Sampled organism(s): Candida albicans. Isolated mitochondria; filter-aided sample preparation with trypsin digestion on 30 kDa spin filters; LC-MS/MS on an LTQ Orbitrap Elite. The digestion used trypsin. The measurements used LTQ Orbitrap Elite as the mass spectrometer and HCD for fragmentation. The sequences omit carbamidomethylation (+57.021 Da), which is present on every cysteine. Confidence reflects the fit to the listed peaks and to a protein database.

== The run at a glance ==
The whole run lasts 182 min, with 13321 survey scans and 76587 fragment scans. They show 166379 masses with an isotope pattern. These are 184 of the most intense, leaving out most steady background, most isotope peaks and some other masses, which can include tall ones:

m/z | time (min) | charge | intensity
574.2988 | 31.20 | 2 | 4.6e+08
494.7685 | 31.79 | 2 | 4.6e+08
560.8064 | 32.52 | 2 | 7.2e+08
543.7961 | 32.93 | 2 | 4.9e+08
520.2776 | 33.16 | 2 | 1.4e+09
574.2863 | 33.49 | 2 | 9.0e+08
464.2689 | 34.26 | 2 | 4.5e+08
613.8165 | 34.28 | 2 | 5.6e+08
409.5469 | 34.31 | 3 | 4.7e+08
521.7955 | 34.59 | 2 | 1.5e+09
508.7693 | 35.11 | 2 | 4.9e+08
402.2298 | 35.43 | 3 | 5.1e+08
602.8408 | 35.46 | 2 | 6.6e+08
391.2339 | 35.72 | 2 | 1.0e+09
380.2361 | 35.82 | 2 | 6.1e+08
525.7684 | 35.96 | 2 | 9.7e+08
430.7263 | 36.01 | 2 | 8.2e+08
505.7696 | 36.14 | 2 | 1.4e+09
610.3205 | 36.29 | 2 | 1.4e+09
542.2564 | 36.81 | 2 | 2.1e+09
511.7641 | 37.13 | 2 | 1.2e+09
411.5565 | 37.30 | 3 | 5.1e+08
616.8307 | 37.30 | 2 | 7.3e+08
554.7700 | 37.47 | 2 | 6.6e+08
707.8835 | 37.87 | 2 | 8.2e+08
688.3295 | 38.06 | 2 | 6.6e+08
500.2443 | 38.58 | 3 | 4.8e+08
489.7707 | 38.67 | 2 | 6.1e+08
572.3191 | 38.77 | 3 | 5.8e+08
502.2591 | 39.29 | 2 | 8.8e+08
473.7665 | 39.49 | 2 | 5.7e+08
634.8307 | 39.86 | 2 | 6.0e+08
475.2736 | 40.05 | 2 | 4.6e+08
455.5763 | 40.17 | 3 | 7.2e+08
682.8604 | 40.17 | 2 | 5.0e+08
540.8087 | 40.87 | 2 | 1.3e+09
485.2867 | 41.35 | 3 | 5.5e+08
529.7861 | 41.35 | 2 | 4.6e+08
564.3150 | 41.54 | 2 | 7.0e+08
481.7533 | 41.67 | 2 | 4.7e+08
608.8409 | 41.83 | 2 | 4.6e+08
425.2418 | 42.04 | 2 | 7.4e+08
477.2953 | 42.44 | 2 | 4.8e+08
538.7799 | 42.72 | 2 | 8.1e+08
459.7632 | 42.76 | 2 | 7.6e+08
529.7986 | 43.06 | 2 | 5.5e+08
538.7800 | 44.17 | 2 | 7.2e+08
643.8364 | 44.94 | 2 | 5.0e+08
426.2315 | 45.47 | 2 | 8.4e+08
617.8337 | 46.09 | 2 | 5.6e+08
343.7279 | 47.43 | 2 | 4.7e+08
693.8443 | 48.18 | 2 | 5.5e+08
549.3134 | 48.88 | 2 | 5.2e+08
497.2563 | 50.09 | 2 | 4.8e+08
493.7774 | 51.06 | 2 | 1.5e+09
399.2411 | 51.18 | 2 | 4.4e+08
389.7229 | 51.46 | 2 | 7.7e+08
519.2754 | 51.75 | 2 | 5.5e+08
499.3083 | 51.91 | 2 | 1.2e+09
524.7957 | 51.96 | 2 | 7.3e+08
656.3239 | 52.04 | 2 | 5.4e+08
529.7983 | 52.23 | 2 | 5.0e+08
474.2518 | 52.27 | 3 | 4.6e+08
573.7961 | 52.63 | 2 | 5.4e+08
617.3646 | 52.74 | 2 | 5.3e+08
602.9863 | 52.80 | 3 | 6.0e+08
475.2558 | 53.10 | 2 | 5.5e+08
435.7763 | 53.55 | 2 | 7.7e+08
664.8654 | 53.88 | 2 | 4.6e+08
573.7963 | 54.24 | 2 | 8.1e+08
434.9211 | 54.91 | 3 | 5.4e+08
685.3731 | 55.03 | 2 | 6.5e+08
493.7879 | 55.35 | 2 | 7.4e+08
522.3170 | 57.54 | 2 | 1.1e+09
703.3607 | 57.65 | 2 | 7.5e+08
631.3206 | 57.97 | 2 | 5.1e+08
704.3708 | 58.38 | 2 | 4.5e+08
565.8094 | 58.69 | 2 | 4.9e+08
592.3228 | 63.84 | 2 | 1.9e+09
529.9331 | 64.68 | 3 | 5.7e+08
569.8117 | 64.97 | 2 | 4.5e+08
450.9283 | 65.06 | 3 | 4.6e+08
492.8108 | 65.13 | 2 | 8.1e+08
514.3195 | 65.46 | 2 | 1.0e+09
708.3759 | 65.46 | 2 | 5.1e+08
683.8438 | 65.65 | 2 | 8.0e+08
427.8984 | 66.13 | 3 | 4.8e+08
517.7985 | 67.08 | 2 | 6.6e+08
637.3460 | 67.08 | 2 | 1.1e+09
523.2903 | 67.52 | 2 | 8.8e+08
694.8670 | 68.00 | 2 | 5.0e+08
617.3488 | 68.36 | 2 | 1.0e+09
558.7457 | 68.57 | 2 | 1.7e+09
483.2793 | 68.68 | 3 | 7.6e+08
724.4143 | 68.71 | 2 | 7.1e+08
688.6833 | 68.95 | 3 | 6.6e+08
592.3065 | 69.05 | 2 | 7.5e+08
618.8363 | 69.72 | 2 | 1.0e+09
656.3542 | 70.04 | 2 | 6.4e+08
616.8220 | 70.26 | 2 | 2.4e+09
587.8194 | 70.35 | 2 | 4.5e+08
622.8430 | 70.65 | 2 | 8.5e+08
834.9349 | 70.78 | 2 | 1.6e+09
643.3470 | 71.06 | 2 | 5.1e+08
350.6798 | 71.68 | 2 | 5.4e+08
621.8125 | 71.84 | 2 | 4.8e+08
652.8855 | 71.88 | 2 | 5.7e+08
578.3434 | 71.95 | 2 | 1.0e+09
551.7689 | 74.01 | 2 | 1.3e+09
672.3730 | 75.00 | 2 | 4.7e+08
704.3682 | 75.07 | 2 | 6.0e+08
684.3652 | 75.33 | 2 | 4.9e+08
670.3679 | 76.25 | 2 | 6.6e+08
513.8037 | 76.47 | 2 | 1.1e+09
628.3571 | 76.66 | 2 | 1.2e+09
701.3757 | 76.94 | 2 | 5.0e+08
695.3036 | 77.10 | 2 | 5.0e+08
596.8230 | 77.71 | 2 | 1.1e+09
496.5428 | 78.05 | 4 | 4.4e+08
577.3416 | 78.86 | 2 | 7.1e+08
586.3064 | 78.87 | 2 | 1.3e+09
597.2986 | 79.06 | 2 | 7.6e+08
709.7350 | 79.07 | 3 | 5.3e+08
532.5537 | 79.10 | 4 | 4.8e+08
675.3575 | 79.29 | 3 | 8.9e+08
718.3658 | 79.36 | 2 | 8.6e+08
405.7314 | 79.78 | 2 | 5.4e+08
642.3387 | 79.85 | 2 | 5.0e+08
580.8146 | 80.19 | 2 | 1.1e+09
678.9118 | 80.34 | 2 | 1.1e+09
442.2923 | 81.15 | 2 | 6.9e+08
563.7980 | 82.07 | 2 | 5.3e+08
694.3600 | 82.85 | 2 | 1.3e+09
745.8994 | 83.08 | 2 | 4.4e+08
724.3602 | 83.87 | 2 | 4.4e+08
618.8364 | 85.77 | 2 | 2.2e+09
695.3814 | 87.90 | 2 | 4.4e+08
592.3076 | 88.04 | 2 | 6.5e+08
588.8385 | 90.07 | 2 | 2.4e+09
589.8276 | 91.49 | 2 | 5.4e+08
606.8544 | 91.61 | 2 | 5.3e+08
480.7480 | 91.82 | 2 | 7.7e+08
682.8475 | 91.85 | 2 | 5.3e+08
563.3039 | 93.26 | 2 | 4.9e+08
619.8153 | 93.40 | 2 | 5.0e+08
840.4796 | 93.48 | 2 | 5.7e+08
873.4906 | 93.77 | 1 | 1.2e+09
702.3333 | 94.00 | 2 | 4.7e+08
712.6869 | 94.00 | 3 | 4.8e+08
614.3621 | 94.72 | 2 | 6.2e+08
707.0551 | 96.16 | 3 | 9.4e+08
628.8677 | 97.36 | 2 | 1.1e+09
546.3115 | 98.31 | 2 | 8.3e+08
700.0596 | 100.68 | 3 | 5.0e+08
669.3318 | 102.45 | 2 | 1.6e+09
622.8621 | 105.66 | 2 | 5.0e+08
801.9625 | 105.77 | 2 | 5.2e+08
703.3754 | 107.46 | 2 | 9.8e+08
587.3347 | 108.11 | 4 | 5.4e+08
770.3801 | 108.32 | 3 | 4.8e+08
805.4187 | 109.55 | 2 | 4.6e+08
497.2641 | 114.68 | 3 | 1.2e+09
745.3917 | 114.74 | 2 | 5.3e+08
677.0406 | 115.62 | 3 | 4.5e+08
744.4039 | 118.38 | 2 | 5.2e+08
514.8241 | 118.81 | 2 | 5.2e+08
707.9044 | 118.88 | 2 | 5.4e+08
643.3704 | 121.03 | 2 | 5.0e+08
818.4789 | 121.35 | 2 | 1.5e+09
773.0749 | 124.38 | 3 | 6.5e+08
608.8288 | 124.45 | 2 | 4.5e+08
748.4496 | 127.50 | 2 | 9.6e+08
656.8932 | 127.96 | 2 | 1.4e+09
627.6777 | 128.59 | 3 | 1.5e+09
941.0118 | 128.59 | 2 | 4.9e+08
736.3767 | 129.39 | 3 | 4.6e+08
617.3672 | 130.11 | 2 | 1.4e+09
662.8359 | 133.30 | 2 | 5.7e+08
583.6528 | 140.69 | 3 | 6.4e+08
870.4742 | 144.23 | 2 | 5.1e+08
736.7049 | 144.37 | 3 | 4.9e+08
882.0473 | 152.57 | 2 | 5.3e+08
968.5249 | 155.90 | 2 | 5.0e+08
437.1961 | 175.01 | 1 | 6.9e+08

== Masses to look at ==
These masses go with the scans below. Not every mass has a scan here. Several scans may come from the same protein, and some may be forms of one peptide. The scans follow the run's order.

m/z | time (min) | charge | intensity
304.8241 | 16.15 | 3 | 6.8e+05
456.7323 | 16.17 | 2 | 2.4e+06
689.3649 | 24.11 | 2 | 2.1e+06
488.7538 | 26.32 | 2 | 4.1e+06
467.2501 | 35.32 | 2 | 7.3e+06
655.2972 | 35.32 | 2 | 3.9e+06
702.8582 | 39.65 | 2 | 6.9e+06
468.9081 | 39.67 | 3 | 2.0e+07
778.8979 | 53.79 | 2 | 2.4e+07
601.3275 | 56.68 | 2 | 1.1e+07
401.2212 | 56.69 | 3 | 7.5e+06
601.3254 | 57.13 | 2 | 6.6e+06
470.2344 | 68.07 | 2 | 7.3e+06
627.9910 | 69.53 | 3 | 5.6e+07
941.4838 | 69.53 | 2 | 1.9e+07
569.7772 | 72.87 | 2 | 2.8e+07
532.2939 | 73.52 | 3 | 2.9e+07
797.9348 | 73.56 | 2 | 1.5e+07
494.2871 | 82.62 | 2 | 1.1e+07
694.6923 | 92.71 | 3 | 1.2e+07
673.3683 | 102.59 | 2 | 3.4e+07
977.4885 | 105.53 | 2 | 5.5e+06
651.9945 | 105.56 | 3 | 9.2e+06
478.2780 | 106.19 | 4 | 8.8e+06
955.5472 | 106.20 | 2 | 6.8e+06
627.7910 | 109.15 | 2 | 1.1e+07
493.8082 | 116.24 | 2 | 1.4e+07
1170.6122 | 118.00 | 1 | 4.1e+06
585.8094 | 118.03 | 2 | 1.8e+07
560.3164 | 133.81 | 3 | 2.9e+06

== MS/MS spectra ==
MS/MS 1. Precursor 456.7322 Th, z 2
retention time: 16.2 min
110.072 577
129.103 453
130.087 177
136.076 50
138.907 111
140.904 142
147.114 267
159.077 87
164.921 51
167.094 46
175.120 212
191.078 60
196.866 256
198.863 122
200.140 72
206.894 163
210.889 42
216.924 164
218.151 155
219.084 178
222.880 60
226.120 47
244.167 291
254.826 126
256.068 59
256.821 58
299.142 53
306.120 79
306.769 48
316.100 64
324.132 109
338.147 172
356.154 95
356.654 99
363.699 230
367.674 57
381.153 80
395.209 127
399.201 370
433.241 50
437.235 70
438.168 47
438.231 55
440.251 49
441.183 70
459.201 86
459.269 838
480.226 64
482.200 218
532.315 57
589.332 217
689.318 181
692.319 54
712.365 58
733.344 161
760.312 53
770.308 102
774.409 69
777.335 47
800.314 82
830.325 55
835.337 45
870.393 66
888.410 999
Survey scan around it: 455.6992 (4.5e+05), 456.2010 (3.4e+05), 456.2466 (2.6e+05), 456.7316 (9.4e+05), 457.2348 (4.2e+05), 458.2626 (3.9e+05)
Interpreted peaks:
147.114: y1
218.151: y2
433.241: y4
532.315: y5
589.332: y6
363.699: y7^2+
324.132: b3
381.153: b4
191.078: b4^2+
480.226: b5
129.103: y1-18
130.087: y1-17
200.140: y2-18
306.120: b3-18
159.077: a2
110.072: imm H
Call: DAHGVSQAK (prob. 0.99)

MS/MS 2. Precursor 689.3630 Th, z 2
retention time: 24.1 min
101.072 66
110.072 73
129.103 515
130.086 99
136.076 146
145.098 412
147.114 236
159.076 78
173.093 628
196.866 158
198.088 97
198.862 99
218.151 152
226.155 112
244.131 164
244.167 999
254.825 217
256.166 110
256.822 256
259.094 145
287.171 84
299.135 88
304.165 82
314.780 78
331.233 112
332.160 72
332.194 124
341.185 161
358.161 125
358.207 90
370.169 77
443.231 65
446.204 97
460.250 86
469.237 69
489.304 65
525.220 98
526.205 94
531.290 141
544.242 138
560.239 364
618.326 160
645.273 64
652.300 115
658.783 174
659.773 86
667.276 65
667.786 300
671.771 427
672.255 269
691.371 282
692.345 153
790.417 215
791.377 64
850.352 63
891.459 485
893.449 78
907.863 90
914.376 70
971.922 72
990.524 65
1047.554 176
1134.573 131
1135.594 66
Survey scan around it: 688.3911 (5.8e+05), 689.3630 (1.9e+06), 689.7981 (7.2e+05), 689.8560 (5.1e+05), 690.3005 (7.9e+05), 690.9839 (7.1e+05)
Interpreted peaks:
147.114: y1
218.151: y2
332.194: y3
460.250: y4
531.290: y5
618.326: y6
790.417: y8
891.459: y9
990.524: y10
1047.554: y11
1134.573: y12
173.093: b2
244.131: b3
129.103: y1-18
130.086: y1-17
443.231: y4-17
370.169: b5-18
469.237: b6-18
145.098: a2
101.072: imm Q
Call: TAASGVTTASAQNAK (prob. 0.90)

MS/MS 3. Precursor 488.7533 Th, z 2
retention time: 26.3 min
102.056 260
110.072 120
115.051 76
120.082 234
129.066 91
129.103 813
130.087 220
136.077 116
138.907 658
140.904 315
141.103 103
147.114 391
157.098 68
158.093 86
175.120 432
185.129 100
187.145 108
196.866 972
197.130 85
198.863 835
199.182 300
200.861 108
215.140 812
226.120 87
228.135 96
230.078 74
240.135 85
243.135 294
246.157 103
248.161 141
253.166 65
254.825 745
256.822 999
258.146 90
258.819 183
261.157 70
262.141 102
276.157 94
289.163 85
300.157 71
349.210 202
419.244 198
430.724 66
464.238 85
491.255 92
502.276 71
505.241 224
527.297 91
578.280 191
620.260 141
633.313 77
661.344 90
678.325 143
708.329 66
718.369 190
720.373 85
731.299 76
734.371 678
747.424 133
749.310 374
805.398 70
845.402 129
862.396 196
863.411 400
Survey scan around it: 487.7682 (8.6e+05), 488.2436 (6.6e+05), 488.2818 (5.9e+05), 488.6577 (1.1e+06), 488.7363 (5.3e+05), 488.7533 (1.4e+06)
Interpreted peaks:
147.114: y1
248.161: y2
349.210: y3
464.238: y4
578.280: y5
734.371: y7
863.411: y8
243.135: b2
300.157: b3
129.103: y1-18
130.087: y1-17
845.402: y8-18
215.140: a2
102.056: imm E
Call: IEGVNDTTK (prob. 0.99)

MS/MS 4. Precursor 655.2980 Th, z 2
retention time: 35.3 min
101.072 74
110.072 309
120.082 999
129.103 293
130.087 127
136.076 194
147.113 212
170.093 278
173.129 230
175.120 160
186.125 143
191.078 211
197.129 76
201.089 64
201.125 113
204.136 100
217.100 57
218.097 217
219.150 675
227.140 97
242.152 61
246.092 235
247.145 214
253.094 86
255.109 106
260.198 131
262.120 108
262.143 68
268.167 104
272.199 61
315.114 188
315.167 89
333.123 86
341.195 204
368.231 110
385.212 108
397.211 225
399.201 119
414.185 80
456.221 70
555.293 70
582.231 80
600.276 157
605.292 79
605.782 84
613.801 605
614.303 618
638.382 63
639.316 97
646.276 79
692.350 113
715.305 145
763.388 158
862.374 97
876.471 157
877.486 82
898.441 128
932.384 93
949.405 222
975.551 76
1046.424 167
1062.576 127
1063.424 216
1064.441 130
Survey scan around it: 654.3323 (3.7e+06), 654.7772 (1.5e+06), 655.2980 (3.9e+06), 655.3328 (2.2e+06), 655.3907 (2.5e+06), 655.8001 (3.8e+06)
Interpreted peaks:
147.113: y1
262.143: y2
399.201: y3
600.276: y5
715.305: y6
862.374: y7
949.405: y8
247.145: b2
129.103: y1-18
130.087: y1-17
932.384: y8-17
1046.424: y9-17
219.150: a2
110.072: imm H
120.082: imm F
Call: VFNSFDSNHDK (prob. 0.99)

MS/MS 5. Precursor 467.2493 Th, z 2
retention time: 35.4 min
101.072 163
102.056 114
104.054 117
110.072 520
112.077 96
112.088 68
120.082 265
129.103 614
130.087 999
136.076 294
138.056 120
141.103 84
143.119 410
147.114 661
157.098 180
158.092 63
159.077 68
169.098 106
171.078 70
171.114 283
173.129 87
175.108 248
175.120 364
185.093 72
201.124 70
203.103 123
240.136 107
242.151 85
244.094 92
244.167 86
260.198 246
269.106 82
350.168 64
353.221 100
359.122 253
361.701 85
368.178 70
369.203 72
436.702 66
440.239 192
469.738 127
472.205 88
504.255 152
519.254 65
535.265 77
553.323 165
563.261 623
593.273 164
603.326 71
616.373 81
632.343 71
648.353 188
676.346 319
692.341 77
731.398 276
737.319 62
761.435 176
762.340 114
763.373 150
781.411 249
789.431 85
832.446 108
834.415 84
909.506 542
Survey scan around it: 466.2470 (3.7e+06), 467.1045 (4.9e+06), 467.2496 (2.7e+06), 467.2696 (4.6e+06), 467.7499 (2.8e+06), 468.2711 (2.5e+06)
Interpreted peaks:
147.114: y1
260.198: y2
616.373: y5
731.398: y6
832.446: y7
203.103: b2
129.103: y1-18
130.087: y1-17
185.093: b2-18
175.108: a2
359.122: int(DDQ)
472.205: int(DDQI)
101.072: imm Q
Call: TTDDQILK (prob. 0.99)

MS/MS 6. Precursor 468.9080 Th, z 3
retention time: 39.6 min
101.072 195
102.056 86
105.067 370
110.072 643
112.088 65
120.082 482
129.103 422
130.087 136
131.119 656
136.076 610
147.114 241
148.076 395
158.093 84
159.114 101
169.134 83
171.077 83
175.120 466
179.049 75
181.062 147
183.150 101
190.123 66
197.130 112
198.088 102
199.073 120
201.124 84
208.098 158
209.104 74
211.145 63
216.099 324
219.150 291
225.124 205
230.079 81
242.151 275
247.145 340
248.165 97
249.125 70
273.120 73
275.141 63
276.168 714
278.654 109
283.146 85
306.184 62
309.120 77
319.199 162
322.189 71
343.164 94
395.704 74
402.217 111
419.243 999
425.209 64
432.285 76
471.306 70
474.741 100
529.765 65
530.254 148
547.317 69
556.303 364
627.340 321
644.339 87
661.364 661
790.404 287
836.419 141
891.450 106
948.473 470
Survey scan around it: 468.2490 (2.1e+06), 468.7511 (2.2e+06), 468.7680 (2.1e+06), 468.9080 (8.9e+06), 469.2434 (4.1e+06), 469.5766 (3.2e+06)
Interpreted peaks:
175.120: y1
322.189: y2
419.243: y3
556.303: y4
278.654: y4^2+
627.340: y5
790.404: y6
395.704: y6^2+
891.450: y7
948.473: y8
474.741: y8^2+
242.151: b2
158.093: y1-17
402.217: y3-17
529.765: y9-18^2+
530.254: y9-17^2+
225.124: b2-17
198.088: int(QS-18)
209.104: int(AH)
216.099: int(QS)
273.120: int(SQG)
101.072: imm Q
110.072: imm H
112.088: imm R-17
120.082: imm F
136.076: imm Y
Call: LQSQGTYAHPFR (prob. 0.99)

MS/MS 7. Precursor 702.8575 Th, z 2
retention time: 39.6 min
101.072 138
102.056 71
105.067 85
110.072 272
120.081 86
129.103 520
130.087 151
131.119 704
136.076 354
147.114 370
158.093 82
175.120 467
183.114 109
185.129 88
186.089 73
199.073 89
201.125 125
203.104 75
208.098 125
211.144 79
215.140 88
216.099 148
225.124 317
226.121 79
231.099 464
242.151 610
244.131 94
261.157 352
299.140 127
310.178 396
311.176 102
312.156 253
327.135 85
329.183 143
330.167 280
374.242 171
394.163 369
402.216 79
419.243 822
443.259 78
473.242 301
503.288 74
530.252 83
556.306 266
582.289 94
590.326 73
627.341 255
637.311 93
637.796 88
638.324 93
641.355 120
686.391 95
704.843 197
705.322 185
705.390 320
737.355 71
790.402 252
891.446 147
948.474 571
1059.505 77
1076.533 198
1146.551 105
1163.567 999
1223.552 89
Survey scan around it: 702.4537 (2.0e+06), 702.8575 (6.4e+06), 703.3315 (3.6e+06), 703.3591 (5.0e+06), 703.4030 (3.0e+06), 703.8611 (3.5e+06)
The same neutral mass as scan 6, at another charge and at about the same time. Shared peaks include scan 6's b2, y1, y3, y4, y5, y6, y7 and y8.
Interpreted peaks:
175.120: y1
419.243: y3
556.306: y4
627.341: y5
790.402: y6
891.446: y7
948.474: y8
1076.533: y9
1163.567: y10
582.289: y10^2+
242.151: b2
329.183: b3
158.093: y1-17
402.216: y3-17
1059.505: y9-17
530.252: y9-17^2+
1146.551: y10-17
637.311: y11-18^2+
637.796: y11-17^2+
225.124: b2-17
311.176: b3-18
312.156: b3-17
186.089: int(QG)
216.099: int(QS)
101.072: imm Q
110.072: imm H
120.081: imm F
136.076: imm Y
Call: LQSQGTYAHPFR (prob. 0.99)

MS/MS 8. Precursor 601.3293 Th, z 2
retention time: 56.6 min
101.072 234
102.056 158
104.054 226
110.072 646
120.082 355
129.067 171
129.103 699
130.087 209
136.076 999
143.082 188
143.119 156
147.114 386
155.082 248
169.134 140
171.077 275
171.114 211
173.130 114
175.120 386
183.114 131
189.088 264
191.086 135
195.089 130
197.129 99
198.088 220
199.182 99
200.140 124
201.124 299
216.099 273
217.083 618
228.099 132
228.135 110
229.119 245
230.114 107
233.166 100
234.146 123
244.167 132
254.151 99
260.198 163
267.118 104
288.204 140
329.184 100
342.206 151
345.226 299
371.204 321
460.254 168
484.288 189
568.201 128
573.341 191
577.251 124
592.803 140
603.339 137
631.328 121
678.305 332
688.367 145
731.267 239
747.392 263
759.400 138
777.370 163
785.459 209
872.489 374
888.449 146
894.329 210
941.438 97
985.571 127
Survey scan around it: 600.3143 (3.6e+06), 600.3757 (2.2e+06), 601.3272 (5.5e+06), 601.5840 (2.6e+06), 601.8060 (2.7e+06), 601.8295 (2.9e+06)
Interpreted peaks:
147.114: y1
234.146: y2
371.204: y3
484.288: y4
785.459: y7
872.489: y8
985.571: y9
217.083: b2
129.103: y1-18
130.087: y1-17
189.088: a2
110.072: imm H
Call: TDLSSTILHSK (prob. 0.99)

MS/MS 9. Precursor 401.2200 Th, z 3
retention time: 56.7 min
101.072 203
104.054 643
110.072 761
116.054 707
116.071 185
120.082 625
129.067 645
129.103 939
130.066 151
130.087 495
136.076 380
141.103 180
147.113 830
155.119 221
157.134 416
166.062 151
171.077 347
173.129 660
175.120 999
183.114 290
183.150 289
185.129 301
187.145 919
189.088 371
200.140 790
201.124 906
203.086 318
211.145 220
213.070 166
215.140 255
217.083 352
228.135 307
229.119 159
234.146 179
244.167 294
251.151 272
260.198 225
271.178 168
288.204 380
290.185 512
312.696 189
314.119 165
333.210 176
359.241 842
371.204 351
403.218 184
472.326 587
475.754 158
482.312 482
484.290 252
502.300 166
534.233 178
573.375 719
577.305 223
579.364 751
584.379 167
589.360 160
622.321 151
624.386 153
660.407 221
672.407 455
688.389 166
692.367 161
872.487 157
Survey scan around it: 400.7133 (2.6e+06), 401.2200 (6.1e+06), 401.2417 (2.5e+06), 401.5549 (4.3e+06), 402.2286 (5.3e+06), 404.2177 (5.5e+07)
The same neutral mass as scan 8, in a different charge state and at about the same time. Recurring here: scan 8's b2, y1, y2, y3, y4 and y8.
Interpreted peaks:
147.113: y1
234.146: y2
371.204: y3
484.290: y4
872.487: y8
217.083: b2
129.103: y1-18
130.087: y1-17
579.364: y5-18
290.185: y5-18^2+
475.754: b9-18^2+
189.088: a2
110.072: imm H
Call: TDLSSTILHSK (prob. 0.99)

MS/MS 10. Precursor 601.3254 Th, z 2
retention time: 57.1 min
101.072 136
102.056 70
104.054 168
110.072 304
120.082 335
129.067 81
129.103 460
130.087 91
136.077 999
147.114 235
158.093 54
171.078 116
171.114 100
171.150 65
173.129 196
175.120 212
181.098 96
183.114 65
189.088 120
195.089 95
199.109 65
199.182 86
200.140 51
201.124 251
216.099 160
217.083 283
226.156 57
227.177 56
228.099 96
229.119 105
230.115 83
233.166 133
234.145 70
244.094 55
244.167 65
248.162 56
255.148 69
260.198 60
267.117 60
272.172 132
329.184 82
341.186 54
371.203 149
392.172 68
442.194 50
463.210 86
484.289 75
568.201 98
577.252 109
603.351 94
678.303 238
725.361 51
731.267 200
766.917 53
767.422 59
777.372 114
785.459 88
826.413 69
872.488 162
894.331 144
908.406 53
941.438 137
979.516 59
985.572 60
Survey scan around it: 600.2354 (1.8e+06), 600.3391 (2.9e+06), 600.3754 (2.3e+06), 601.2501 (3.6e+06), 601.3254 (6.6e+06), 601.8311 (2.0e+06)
Same neutral mass as scan 9, in a different charge state and at about the same time. Recurring here: that scan's b2, y1, y2, y3, y4 and y8.
Interpreted peaks:
147.114: y1
234.145: y2
371.203: y3
484.289: y4
785.459: y7
872.488: y8
985.572: y9
217.083: b2
129.103: y1-18
130.087: y1-17
189.088: a2
110.072: imm H
Call: TDLSSTILHSK (prob. 0.99)
Probably co-isolated: HGEDEYYMVTNAGCR, charge 3, m/z 601.25; its peaks: y1 175.120, b2 195.089, y3 392.172, y4 463.210, b5 568.201, y5 577.252, y6 678.303, b6 731.267, y7 777.372, b7 894.331, y8 908.406

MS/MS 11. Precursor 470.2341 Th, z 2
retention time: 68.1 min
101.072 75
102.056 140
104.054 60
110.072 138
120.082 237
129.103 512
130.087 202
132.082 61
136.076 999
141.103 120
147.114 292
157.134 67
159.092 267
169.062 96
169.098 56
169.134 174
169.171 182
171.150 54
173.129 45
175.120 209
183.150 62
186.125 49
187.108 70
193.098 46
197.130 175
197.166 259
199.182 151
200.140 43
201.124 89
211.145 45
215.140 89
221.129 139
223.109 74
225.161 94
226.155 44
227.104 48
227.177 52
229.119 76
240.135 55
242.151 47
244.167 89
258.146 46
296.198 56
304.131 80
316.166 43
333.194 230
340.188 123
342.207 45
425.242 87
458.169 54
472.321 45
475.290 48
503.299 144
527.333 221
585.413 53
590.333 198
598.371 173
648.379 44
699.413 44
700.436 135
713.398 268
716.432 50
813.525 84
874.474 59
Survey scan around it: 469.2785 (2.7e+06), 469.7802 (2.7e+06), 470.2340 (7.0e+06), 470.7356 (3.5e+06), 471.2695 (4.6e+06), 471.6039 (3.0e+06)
Interpreted peaks:
147.114: y1
333.194: y2
503.299: y4
590.333: y5
129.103: y1-18
130.087: y1-17
316.166: y2-17
169.062: b2-18
102.056: a1
240.135: int(SGL-18)
258.146: int(SGL)
136.076: imm Y
159.092: imm W
Call: EGYSGLWK (prob. 0.99)

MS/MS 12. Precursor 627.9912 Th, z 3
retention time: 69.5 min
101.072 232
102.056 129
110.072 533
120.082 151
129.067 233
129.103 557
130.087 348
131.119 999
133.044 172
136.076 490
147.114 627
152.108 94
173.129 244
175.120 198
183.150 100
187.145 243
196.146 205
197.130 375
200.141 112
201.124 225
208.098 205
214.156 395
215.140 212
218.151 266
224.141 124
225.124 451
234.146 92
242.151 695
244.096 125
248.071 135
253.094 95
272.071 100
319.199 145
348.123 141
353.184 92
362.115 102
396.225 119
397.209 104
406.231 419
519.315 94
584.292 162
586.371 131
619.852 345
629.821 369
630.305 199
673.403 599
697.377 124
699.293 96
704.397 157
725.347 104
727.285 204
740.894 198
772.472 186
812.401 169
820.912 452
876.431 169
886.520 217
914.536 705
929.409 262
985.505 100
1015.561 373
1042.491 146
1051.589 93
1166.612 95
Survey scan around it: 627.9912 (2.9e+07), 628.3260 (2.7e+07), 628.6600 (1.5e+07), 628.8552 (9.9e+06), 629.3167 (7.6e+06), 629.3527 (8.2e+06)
Interpreted peaks:
147.114: y1
218.151: y2
319.199: y3
406.231: y4
519.315: y5
704.397: y7
914.536: y9
1051.589: y10
1166.612: y11
697.377: y13^2+
740.894: y14^2+
820.912: y15^2+
242.151: b2
129.103: y1-18
130.087: y1-17
200.141: y2-18
201.124: y2-17
812.401: y15-17^2+
876.431: y16-17^2+
224.141: b2-18
225.124: b2-17
214.156: a2
248.071: int(CS)
253.094: int(DH)
362.115: int(CSN)
396.225: int(PLNA)
101.072: imm Q
110.072: imm H
133.044: imm C(cam)
Call: LQCSNLDHPLNAISTAK (prob. 0.99)
Probably co-isolated: QLENVSANIIR, charge 2, m/z 628.85; its peaks: y1 175.120, y5 586.371, y6 673.403, y7 772.472, y8 886.520, y9 1015.561

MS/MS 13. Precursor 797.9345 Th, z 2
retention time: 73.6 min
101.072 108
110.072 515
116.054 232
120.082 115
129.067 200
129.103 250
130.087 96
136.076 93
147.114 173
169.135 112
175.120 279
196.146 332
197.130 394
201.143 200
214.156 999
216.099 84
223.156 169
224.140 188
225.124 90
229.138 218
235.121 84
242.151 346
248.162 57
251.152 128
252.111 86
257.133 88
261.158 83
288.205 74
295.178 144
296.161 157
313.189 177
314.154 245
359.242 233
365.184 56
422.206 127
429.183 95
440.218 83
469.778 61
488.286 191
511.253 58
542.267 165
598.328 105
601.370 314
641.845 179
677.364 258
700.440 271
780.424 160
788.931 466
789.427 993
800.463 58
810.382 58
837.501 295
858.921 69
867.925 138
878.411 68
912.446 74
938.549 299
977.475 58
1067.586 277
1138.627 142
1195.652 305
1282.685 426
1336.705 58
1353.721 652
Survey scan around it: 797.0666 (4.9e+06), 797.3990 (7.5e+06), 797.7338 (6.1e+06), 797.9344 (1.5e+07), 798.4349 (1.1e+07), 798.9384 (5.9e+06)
Interpreted peaks:
175.120: y1
288.205: y2
359.242: y3
488.286: y4
601.370: y5
700.440: y6
837.501: y7
938.549: y8
469.778: y8^2+
1067.586: y9
1138.627: y10
1195.652: y11
598.328: y11^2+
1282.685: y12
641.845: y12^2+
1353.721: y13
677.364: y13^2+
242.151: b2
313.189: b3
1336.705: y13-17
224.140: b2-18
225.124: b2-17
295.178: b3-18
296.161: b3-17
440.218: b5-17
511.253: b6-17
878.411: b9-17
977.475: b10-17
101.072: a1
214.156: a2
788.931: precursor-18^2+
789.427: precursor-17^2+
129.067: int(GA)
216.099: int(ASG)
110.072: imm H
Call: QIASGAETHVIEALR (prob. 0.99)

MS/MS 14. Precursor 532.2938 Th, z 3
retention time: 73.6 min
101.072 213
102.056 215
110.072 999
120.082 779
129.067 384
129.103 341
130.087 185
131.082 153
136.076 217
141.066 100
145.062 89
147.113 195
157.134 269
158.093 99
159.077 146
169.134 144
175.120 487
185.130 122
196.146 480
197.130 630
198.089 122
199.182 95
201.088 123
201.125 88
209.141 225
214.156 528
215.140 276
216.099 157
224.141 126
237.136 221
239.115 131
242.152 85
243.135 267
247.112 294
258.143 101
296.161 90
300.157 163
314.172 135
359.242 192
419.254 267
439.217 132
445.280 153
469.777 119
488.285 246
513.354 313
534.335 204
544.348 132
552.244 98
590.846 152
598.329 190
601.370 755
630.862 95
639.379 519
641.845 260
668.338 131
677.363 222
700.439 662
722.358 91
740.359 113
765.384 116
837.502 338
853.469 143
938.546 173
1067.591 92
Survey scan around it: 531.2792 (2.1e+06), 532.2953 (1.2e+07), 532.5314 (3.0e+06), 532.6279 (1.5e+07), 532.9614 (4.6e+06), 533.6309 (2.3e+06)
Same neutral mass as scan 13, at another charge and at about the same time. Shared peaks include that scan's y6, y7, y8, y8^2+, y9, y11^2+, y12^2+ and y13^2+.
Interpreted peaks:
175.120: y1
359.242: y3
488.285: y4
601.370: y5
700.439: y6
837.502: y7
419.254: y7^2+
938.546: y8
469.777: y8^2+
1067.591: y9
598.329: y11^2+
641.845: y12^2+
677.363: y13^2+
242.152: b2
158.093: y1-17
224.141: b2-18
296.161: b3-17
740.359: b8-18
439.217: b9-18^2+
101.072: a1
214.156: a2
129.067: int(GA)
131.082: int(AS-28)
141.066: int(AS-18)
145.062: int(SG)
157.134: int(IA-28)
159.077: int(AS)
185.130: int(IA)
198.089: int(ASG-18)
201.088: int(AE)
209.141: int(HV-28)
215.140: int(IE-28)
216.099: int(ASG)
237.136: int(HV)
239.115: int(TH)
243.135: int(IE)
314.172: int(IEA)
102.056: imm E
110.072: imm H
Call: QIASGAETHVIEALR (prob. 0.99)

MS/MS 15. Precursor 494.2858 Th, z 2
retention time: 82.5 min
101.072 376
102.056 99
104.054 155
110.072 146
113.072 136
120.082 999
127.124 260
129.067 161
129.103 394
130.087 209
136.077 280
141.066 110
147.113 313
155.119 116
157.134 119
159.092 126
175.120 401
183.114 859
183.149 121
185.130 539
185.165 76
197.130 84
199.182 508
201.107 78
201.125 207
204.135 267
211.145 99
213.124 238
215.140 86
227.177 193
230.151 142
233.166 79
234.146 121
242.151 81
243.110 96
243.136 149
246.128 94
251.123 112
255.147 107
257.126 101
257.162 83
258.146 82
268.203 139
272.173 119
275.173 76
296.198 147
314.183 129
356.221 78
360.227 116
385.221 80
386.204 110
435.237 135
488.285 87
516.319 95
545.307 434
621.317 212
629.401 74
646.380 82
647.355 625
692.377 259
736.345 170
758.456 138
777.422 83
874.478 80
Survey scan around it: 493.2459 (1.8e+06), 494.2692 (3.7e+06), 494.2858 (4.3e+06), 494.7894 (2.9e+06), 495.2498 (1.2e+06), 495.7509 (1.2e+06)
Interpreted peaks:
147.113: y1
234.146: y2
646.380: y6
777.422: y7
874.478: y8
211.145: b2
129.103: y1-18
130.087: y1-17
183.149: a2
104.054: imm M
Call: LPMAIDLSK (prob. 0.75)

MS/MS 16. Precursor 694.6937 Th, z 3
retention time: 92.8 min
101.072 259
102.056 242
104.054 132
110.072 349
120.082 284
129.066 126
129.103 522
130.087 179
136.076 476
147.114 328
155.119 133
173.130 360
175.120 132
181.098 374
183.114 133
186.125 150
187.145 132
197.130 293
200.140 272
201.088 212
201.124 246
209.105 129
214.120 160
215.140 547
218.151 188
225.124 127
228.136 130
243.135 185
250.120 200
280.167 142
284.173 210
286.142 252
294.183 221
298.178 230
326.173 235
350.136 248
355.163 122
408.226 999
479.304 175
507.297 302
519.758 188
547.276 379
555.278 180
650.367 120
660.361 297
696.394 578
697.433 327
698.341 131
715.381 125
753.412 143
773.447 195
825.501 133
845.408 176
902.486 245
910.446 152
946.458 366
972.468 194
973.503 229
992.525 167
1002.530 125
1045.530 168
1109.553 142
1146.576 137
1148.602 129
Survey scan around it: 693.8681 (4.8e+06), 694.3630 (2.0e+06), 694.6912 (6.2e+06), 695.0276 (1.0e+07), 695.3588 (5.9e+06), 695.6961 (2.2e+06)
Interpreted peaks:
147.114: y1
218.151: y2
547.276: y5
660.361: y6
773.447: y7
902.486: y8
650.367: b6
910.446: b8
519.758: b9^2+
1109.553: b10
555.278: b10^2+
129.103: y1-18
130.087: y1-17
200.140: y2-18
201.124: y2-17
101.072: imm Q
102.056: imm E
104.054: imm M
110.072: imm H
Call: KLAHAEMEQAAELLAEEAK (prob. 0.99)
Probably co-isolated: ELTVTFTDAYTK, charge 2, m/z 694.85; its peaks: b2 243.135, y6 698.341, y7 845.408, y8 946.458, y9 1045.530, y10 1146.576

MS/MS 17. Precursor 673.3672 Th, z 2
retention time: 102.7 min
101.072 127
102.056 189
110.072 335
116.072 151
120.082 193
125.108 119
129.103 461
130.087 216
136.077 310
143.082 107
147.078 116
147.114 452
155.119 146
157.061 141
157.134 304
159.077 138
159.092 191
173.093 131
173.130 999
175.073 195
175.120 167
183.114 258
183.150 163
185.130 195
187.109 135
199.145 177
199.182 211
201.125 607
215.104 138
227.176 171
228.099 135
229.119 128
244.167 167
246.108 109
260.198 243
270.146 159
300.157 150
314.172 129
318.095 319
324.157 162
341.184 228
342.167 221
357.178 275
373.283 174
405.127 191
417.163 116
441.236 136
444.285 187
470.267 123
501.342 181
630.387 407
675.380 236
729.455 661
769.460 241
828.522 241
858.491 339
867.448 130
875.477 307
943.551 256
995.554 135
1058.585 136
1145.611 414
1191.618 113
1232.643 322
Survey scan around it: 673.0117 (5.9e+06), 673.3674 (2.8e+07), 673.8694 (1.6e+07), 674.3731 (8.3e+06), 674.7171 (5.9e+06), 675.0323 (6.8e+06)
Interpreted peaks:
147.114: y1
260.198: y2
373.283: y3
501.342: y4
630.387: y5
729.455: y6
828.522: y7
943.551: y8
1058.585: y9
1145.611: y10
1232.643: y11
201.125: b2
129.103: y1-18
130.087: y1-17
183.114: b2-18
270.146: b3-18
173.130: a2
314.172: int(DVV)
318.095: int(SDD)
357.178: int(VEQ)
405.127: int(SSDD)
417.163: int(SDDV)
470.267: int(VEQI)
101.072: imm Q
102.056: imm E
Call: LSSDDVVEQIIK (prob. 0.99)

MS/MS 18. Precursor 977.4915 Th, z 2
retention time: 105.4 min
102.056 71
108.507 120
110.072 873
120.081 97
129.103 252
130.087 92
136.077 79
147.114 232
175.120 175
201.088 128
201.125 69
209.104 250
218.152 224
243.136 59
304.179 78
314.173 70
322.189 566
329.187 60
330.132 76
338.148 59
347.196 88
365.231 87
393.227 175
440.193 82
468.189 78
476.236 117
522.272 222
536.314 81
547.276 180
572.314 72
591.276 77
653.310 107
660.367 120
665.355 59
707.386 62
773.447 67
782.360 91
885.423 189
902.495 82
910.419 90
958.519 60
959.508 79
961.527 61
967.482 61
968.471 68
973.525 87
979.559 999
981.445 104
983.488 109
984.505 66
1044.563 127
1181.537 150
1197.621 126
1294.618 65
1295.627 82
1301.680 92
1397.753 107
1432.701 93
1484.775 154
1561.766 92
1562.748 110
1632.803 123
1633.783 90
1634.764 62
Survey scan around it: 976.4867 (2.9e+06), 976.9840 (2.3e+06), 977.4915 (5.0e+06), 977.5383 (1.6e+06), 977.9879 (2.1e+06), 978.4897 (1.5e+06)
Relative to scan 16, this peptide measures about 128.09 Da lighter. The peaks in common include scan 16's y1, y2, y5, y6, y7 and y8. Shifted by that mass: that scan's b6 to 522.272 (b5 here), b8 to 782.360 (b7 here), b10 to 981.445 (b9 here).
Interpreted peaks:
147.114: y1
218.152: y2
347.196: y3
476.236: y4
547.276: y5
660.367: y6
773.447: y7
902.495: y8
973.525: y9
1044.563: y10
1301.680: y12
1432.701: y13
1561.766: y14
1632.803: y15
885.423: y16^2+
322.189: b3
393.227: b4
522.272: b5
653.310: b6
782.360: b7
910.419: b8
981.445: b9
1181.537: b11
591.276: b11^2+
1294.618: b12
129.103: y1-18
130.087: y1-17
201.125: y2-17
329.187: y3-18
304.179: b3-18
365.231: a4
968.471: precursor-18^2+
201.088: int(AE)
209.104: int(AH)
243.136: int(EL)
314.173: int(AEL)
330.132: int(AEE)
338.148: int(HAE)
102.056: imm E
110.072: imm H
1295.627: b12 isotope
Call: LAHAEMEQAAELLAEEAK (prob. 0.99)

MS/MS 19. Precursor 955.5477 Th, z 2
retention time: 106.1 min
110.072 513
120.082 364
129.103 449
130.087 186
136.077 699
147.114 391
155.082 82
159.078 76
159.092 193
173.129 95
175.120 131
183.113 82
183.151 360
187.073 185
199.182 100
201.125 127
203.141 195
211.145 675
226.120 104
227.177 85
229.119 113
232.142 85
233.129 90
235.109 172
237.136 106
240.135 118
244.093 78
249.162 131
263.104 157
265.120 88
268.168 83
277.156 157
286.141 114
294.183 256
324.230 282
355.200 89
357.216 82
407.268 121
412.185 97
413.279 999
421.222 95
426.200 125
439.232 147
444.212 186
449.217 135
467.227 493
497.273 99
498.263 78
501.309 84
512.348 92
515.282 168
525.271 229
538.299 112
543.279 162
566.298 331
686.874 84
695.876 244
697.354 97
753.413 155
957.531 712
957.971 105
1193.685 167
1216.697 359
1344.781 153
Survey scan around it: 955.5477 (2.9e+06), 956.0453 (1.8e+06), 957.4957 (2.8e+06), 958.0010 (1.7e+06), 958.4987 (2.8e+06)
Interpreted peaks:
147.114: y1
294.183: y2
407.268: y3
1216.697: y11
1344.781: y12
467.227: b4
566.298: b5
695.876: b13^2+
129.103: y1-18
130.087: y1-17
277.156: y2-17
449.217: b4-18
686.874: b13-18^2+
439.232: a4
538.299: a5
355.200: int(PSVA)
110.072: imm H
120.082: imm F
Call: ESLHVKPSVANIDLLFK (prob. 0.90)

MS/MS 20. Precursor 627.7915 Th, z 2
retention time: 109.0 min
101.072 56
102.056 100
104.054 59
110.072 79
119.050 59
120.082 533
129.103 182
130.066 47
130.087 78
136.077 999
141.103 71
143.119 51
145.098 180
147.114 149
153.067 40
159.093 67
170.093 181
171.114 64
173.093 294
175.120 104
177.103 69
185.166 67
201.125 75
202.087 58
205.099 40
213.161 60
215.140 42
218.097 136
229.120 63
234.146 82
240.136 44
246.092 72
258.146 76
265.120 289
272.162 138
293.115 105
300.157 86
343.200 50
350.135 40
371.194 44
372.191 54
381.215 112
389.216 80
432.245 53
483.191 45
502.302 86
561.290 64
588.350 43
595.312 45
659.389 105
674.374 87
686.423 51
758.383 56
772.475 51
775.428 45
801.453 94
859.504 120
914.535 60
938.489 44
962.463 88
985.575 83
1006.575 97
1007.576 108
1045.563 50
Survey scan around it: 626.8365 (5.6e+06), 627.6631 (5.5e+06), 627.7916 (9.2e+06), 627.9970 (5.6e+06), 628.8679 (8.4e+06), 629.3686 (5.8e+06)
Interpreted peaks:
147.114: y1
234.146: y2
381.215: y3
595.312: y5
758.383: y6
962.463: y8
293.115: b2
350.135: b3
129.103: y1-18
130.087: y1-17
265.120: a2
483.191: int(GFYD)
102.056: imm E
120.082: imm F
136.077: imm Y
Call: YEGFYDVFSK (prob. 0.99)
Probably co-isolated: NMFSLATQAIR, charge 2, m/z 626.33; its peaks: y1 175.120, b2 246.092, y5 588.350, y6 659.389, y7 772.475, y8 859.504, y9 1006.575

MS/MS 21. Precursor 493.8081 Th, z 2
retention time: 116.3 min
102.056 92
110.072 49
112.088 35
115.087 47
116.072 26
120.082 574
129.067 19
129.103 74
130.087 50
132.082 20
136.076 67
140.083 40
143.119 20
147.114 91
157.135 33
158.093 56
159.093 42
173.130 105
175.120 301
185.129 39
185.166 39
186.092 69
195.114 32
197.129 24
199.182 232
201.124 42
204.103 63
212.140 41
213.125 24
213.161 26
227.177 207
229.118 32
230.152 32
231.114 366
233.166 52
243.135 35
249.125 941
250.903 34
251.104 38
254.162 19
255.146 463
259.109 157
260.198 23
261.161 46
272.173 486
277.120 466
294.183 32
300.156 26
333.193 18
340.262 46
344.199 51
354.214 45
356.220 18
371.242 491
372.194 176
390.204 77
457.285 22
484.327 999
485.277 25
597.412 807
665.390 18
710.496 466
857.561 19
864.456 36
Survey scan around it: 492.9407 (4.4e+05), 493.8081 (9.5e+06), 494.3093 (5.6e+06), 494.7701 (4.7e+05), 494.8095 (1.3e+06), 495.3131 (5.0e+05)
Interpreted peaks:
175.120: y1
272.173: y2
371.242: y3
484.327: y4
597.412: y5
710.496: y6
857.561: y7
277.120: b2
390.204: b3
158.093: y1-17
254.162: y2-18
255.146: y2-17
354.214: y3-17
259.109: b2-18
372.194: b3-18
485.277: b4-18
102.056: a1
249.125: a2
185.166: int(LV-28)
197.129: int(VP)
199.182: int(LL-28)
213.161: int(LV)
227.177: int(LL)
233.166: int(FL-28)
261.161: int(FL)
340.262: int(LLL)
112.088: imm R-17
120.082: imm F
Call: EFLLLVPR (prob. 0.99)

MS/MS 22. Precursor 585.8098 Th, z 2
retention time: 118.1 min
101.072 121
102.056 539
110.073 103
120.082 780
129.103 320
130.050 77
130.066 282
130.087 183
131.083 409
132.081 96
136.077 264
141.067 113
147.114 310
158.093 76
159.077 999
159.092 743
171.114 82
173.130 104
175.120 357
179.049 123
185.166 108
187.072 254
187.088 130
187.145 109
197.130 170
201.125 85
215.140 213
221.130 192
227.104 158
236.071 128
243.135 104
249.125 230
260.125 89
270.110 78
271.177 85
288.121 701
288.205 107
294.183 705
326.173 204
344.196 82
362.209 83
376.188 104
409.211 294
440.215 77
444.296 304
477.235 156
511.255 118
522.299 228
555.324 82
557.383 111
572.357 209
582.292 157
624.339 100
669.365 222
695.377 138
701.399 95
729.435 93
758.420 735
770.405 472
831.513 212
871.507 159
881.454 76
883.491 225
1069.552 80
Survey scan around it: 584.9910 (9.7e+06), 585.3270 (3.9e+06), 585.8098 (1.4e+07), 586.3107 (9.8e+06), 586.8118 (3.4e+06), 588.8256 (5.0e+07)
Interpreted peaks:
147.114: y1
294.183: y2
409.211: y3
522.299: y4
669.365: y5
883.491: y7
159.077: b2
288.121: b3
129.103: y1-18
130.087: y1-17
141.067: b2-18
270.110: b3-18
131.083: a2
260.125: a3
187.072: int(GE)
187.145: int(IT-28)
197.130: int(IT-18)
215.140: int(IT)
221.130: int(TF-28)
243.135: int(EI)
249.125: int(TF)
344.196: int(ITF-18)
362.209: int(ITF)
376.188: int(FLD)
477.235: int(TFLD)
102.056: imm E
120.082: imm F
Call: TGEITFLDFK (prob. 0.99)
Probably co-isolated: IPEVNAAWLGEQGVIR, charge 3, m/z 584.66; its peaks: y1 175.120, y2 288.205, y4 444.296, y5 572.357, b6 624.339, b7 695.377, y6 701.399, y7 758.420, y8 871.507, b8 881.454

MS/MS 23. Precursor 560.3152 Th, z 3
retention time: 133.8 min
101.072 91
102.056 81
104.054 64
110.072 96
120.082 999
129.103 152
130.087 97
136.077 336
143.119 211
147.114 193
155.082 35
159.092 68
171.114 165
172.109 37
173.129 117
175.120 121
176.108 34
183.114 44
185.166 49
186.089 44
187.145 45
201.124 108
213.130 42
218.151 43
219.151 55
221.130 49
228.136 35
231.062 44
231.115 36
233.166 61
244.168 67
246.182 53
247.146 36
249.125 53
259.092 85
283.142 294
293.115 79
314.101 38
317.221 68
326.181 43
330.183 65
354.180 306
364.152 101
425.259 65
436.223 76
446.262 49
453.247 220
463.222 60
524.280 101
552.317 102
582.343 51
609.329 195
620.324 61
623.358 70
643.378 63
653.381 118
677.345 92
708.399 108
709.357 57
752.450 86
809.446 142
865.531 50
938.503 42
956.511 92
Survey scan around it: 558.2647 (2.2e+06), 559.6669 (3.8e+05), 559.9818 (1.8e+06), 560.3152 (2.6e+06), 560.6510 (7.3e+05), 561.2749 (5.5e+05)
Interpreted peaks: no ion series assigned
Call: unassigned
Some peaks fit a peptide that may have been co-isolated: VAPGQAVVFTVYEAVK, charge 3, m/z 559.98; its peaks: y1 147.114, b2 171.114, y2 246.182, y3 317.221, y4 446.262, b5 453.247, b6 524.280, y5 609.329, y8 956.511

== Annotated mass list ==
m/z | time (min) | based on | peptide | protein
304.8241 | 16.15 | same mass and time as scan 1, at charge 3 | DAHGVSQAK | RPS13
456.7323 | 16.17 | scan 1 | DAHGVSQAK | RPS13
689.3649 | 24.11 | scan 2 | TAASGVTTASAQNAK | Mitochondrial thiamine pyrophosphate carrier 1 (Q59YC3)
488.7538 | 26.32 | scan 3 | IEGVNDTTK | Mitochondrial thiamine pyrophosphate carrier 1 (Q59YC3)
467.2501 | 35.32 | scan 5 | TTDDQILK | Mitochondrial thiamine pyrophosphate carrier 1 (Q59YC3)
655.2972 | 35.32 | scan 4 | VFNSFDSNHDK | Mitochondrial thiamine pyrophosphate carrier 1 (Q59YC3)
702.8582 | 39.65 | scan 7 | LQSQGTYAHPFR | Mitochondrial thiamine pyrophosphate carrier 1 (Q59YC3)
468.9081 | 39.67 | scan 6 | LQSQGTYAHPFR | Mitochondrial thiamine pyrophosphate carrier 1 (Q59YC3)
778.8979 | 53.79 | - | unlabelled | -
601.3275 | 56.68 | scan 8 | TDLSSTILHSK | Mitochondrial thiamine pyrophosphate carrier 1 (Q59YC3)
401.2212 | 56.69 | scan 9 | TDLSSTILHSK | Mitochondrial thiamine pyrophosphate carrier 1 (Q59YC3)
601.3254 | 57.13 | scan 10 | TDLSSTILHSK | Mitochondrial thiamine pyrophosphate carrier 1 (Q59YC3)
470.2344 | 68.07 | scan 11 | EGYSGLWK | Mitochondrial thiamine pyrophosphate carrier 1 (Q59YC3)
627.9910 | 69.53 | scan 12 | LQCSNLDHPLNAISTAK | Mitochondrial thiamine pyrophosphate carrier 1 (Q59YC3)
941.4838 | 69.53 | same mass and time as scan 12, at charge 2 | LQCSNLDHPLNAISTAK | Mitochondrial thiamine pyrophosphate carrier 1 (Q59YC3)
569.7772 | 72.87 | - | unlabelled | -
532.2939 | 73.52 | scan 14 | QIASGAETHVIEALR | Mitochondrial thiamine pyrophosphate carrier 1 (Q59YC3)
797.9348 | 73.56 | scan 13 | QIASGAETHVIEALR | Mitochondrial thiamine pyrophosphate carrier 1 (Q59YC3)
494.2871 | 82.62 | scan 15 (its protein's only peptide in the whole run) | LPMAIDLSK (uncertain) | Nucleolar complex-associated protein 3 (A0A1D8PRF4), if the peptide is right (rests on one peptide)
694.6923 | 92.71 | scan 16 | KLAHAEMEQAAELLAEEAK | Mitochondrial thiamine pyrophosphate carrier 1 (Q59YC3)
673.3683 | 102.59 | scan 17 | LSSDDVVEQIIK | RPS13
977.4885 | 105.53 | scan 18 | LAHAEMEQAAELLAEEAK | Mitochondrial thiamine pyrophosphate carrier 1 (Q59YC3)
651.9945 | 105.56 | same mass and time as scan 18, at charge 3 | LAHAEMEQAAELLAEEAK | Mitochondrial thiamine pyrophosphate carrier 1 (Q59YC3)
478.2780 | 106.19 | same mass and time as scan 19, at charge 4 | ESLHVKPSVANIDLLFK | Mitochondrial thiamine pyrophosphate carrier 1 (Q59YC3)
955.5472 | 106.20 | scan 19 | ESLHVKPSVANIDLLFK | Mitochondrial thiamine pyrophosphate carrier 1 (Q59YC3)
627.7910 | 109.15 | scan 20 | YEGFYDVFSK | Mitochondrial thiamine pyrophosphate carrier 1 (Q59YC3)
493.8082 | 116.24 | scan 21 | EFLLLVPR | Mitochondrial thiamine pyrophosphate carrier 1 (Q59YC3)
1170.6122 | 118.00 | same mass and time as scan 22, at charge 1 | TGEITFLDFK | Mitochondrial thiamine pyrophosphate carrier 1 (Q59YC3)
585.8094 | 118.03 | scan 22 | TGEITFLDFK | Mitochondrial thiamine pyrophosphate carrier 1 (Q59YC3)
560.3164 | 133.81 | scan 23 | unlabelled | -

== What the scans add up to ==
- Scans 1 and 17: 2 peptides of Small ribosomal subunit protein uS15 (RPS13, A0A1D8PPE0). These scans cover residues 28-39 and 56-64 of its 151 residues.
- Scans 2, 3, 4, 5, 6, 7, 8, 9, 10, 11, 12, 13, 14, 16, 18, 19, 20, 21 and 22: 15 peptides of Mitochondrial thiamine pyrophosphate carrier 1 (CAALFM_C209510CA, Q59YC3). These scans cover residues 58-67, 87-97, 110-117, 141-157, 174-181, 247-257, 263-277, 279-297, 307-321, 375-383, 414-430, 512-533 and 538-545 of its 572 residues.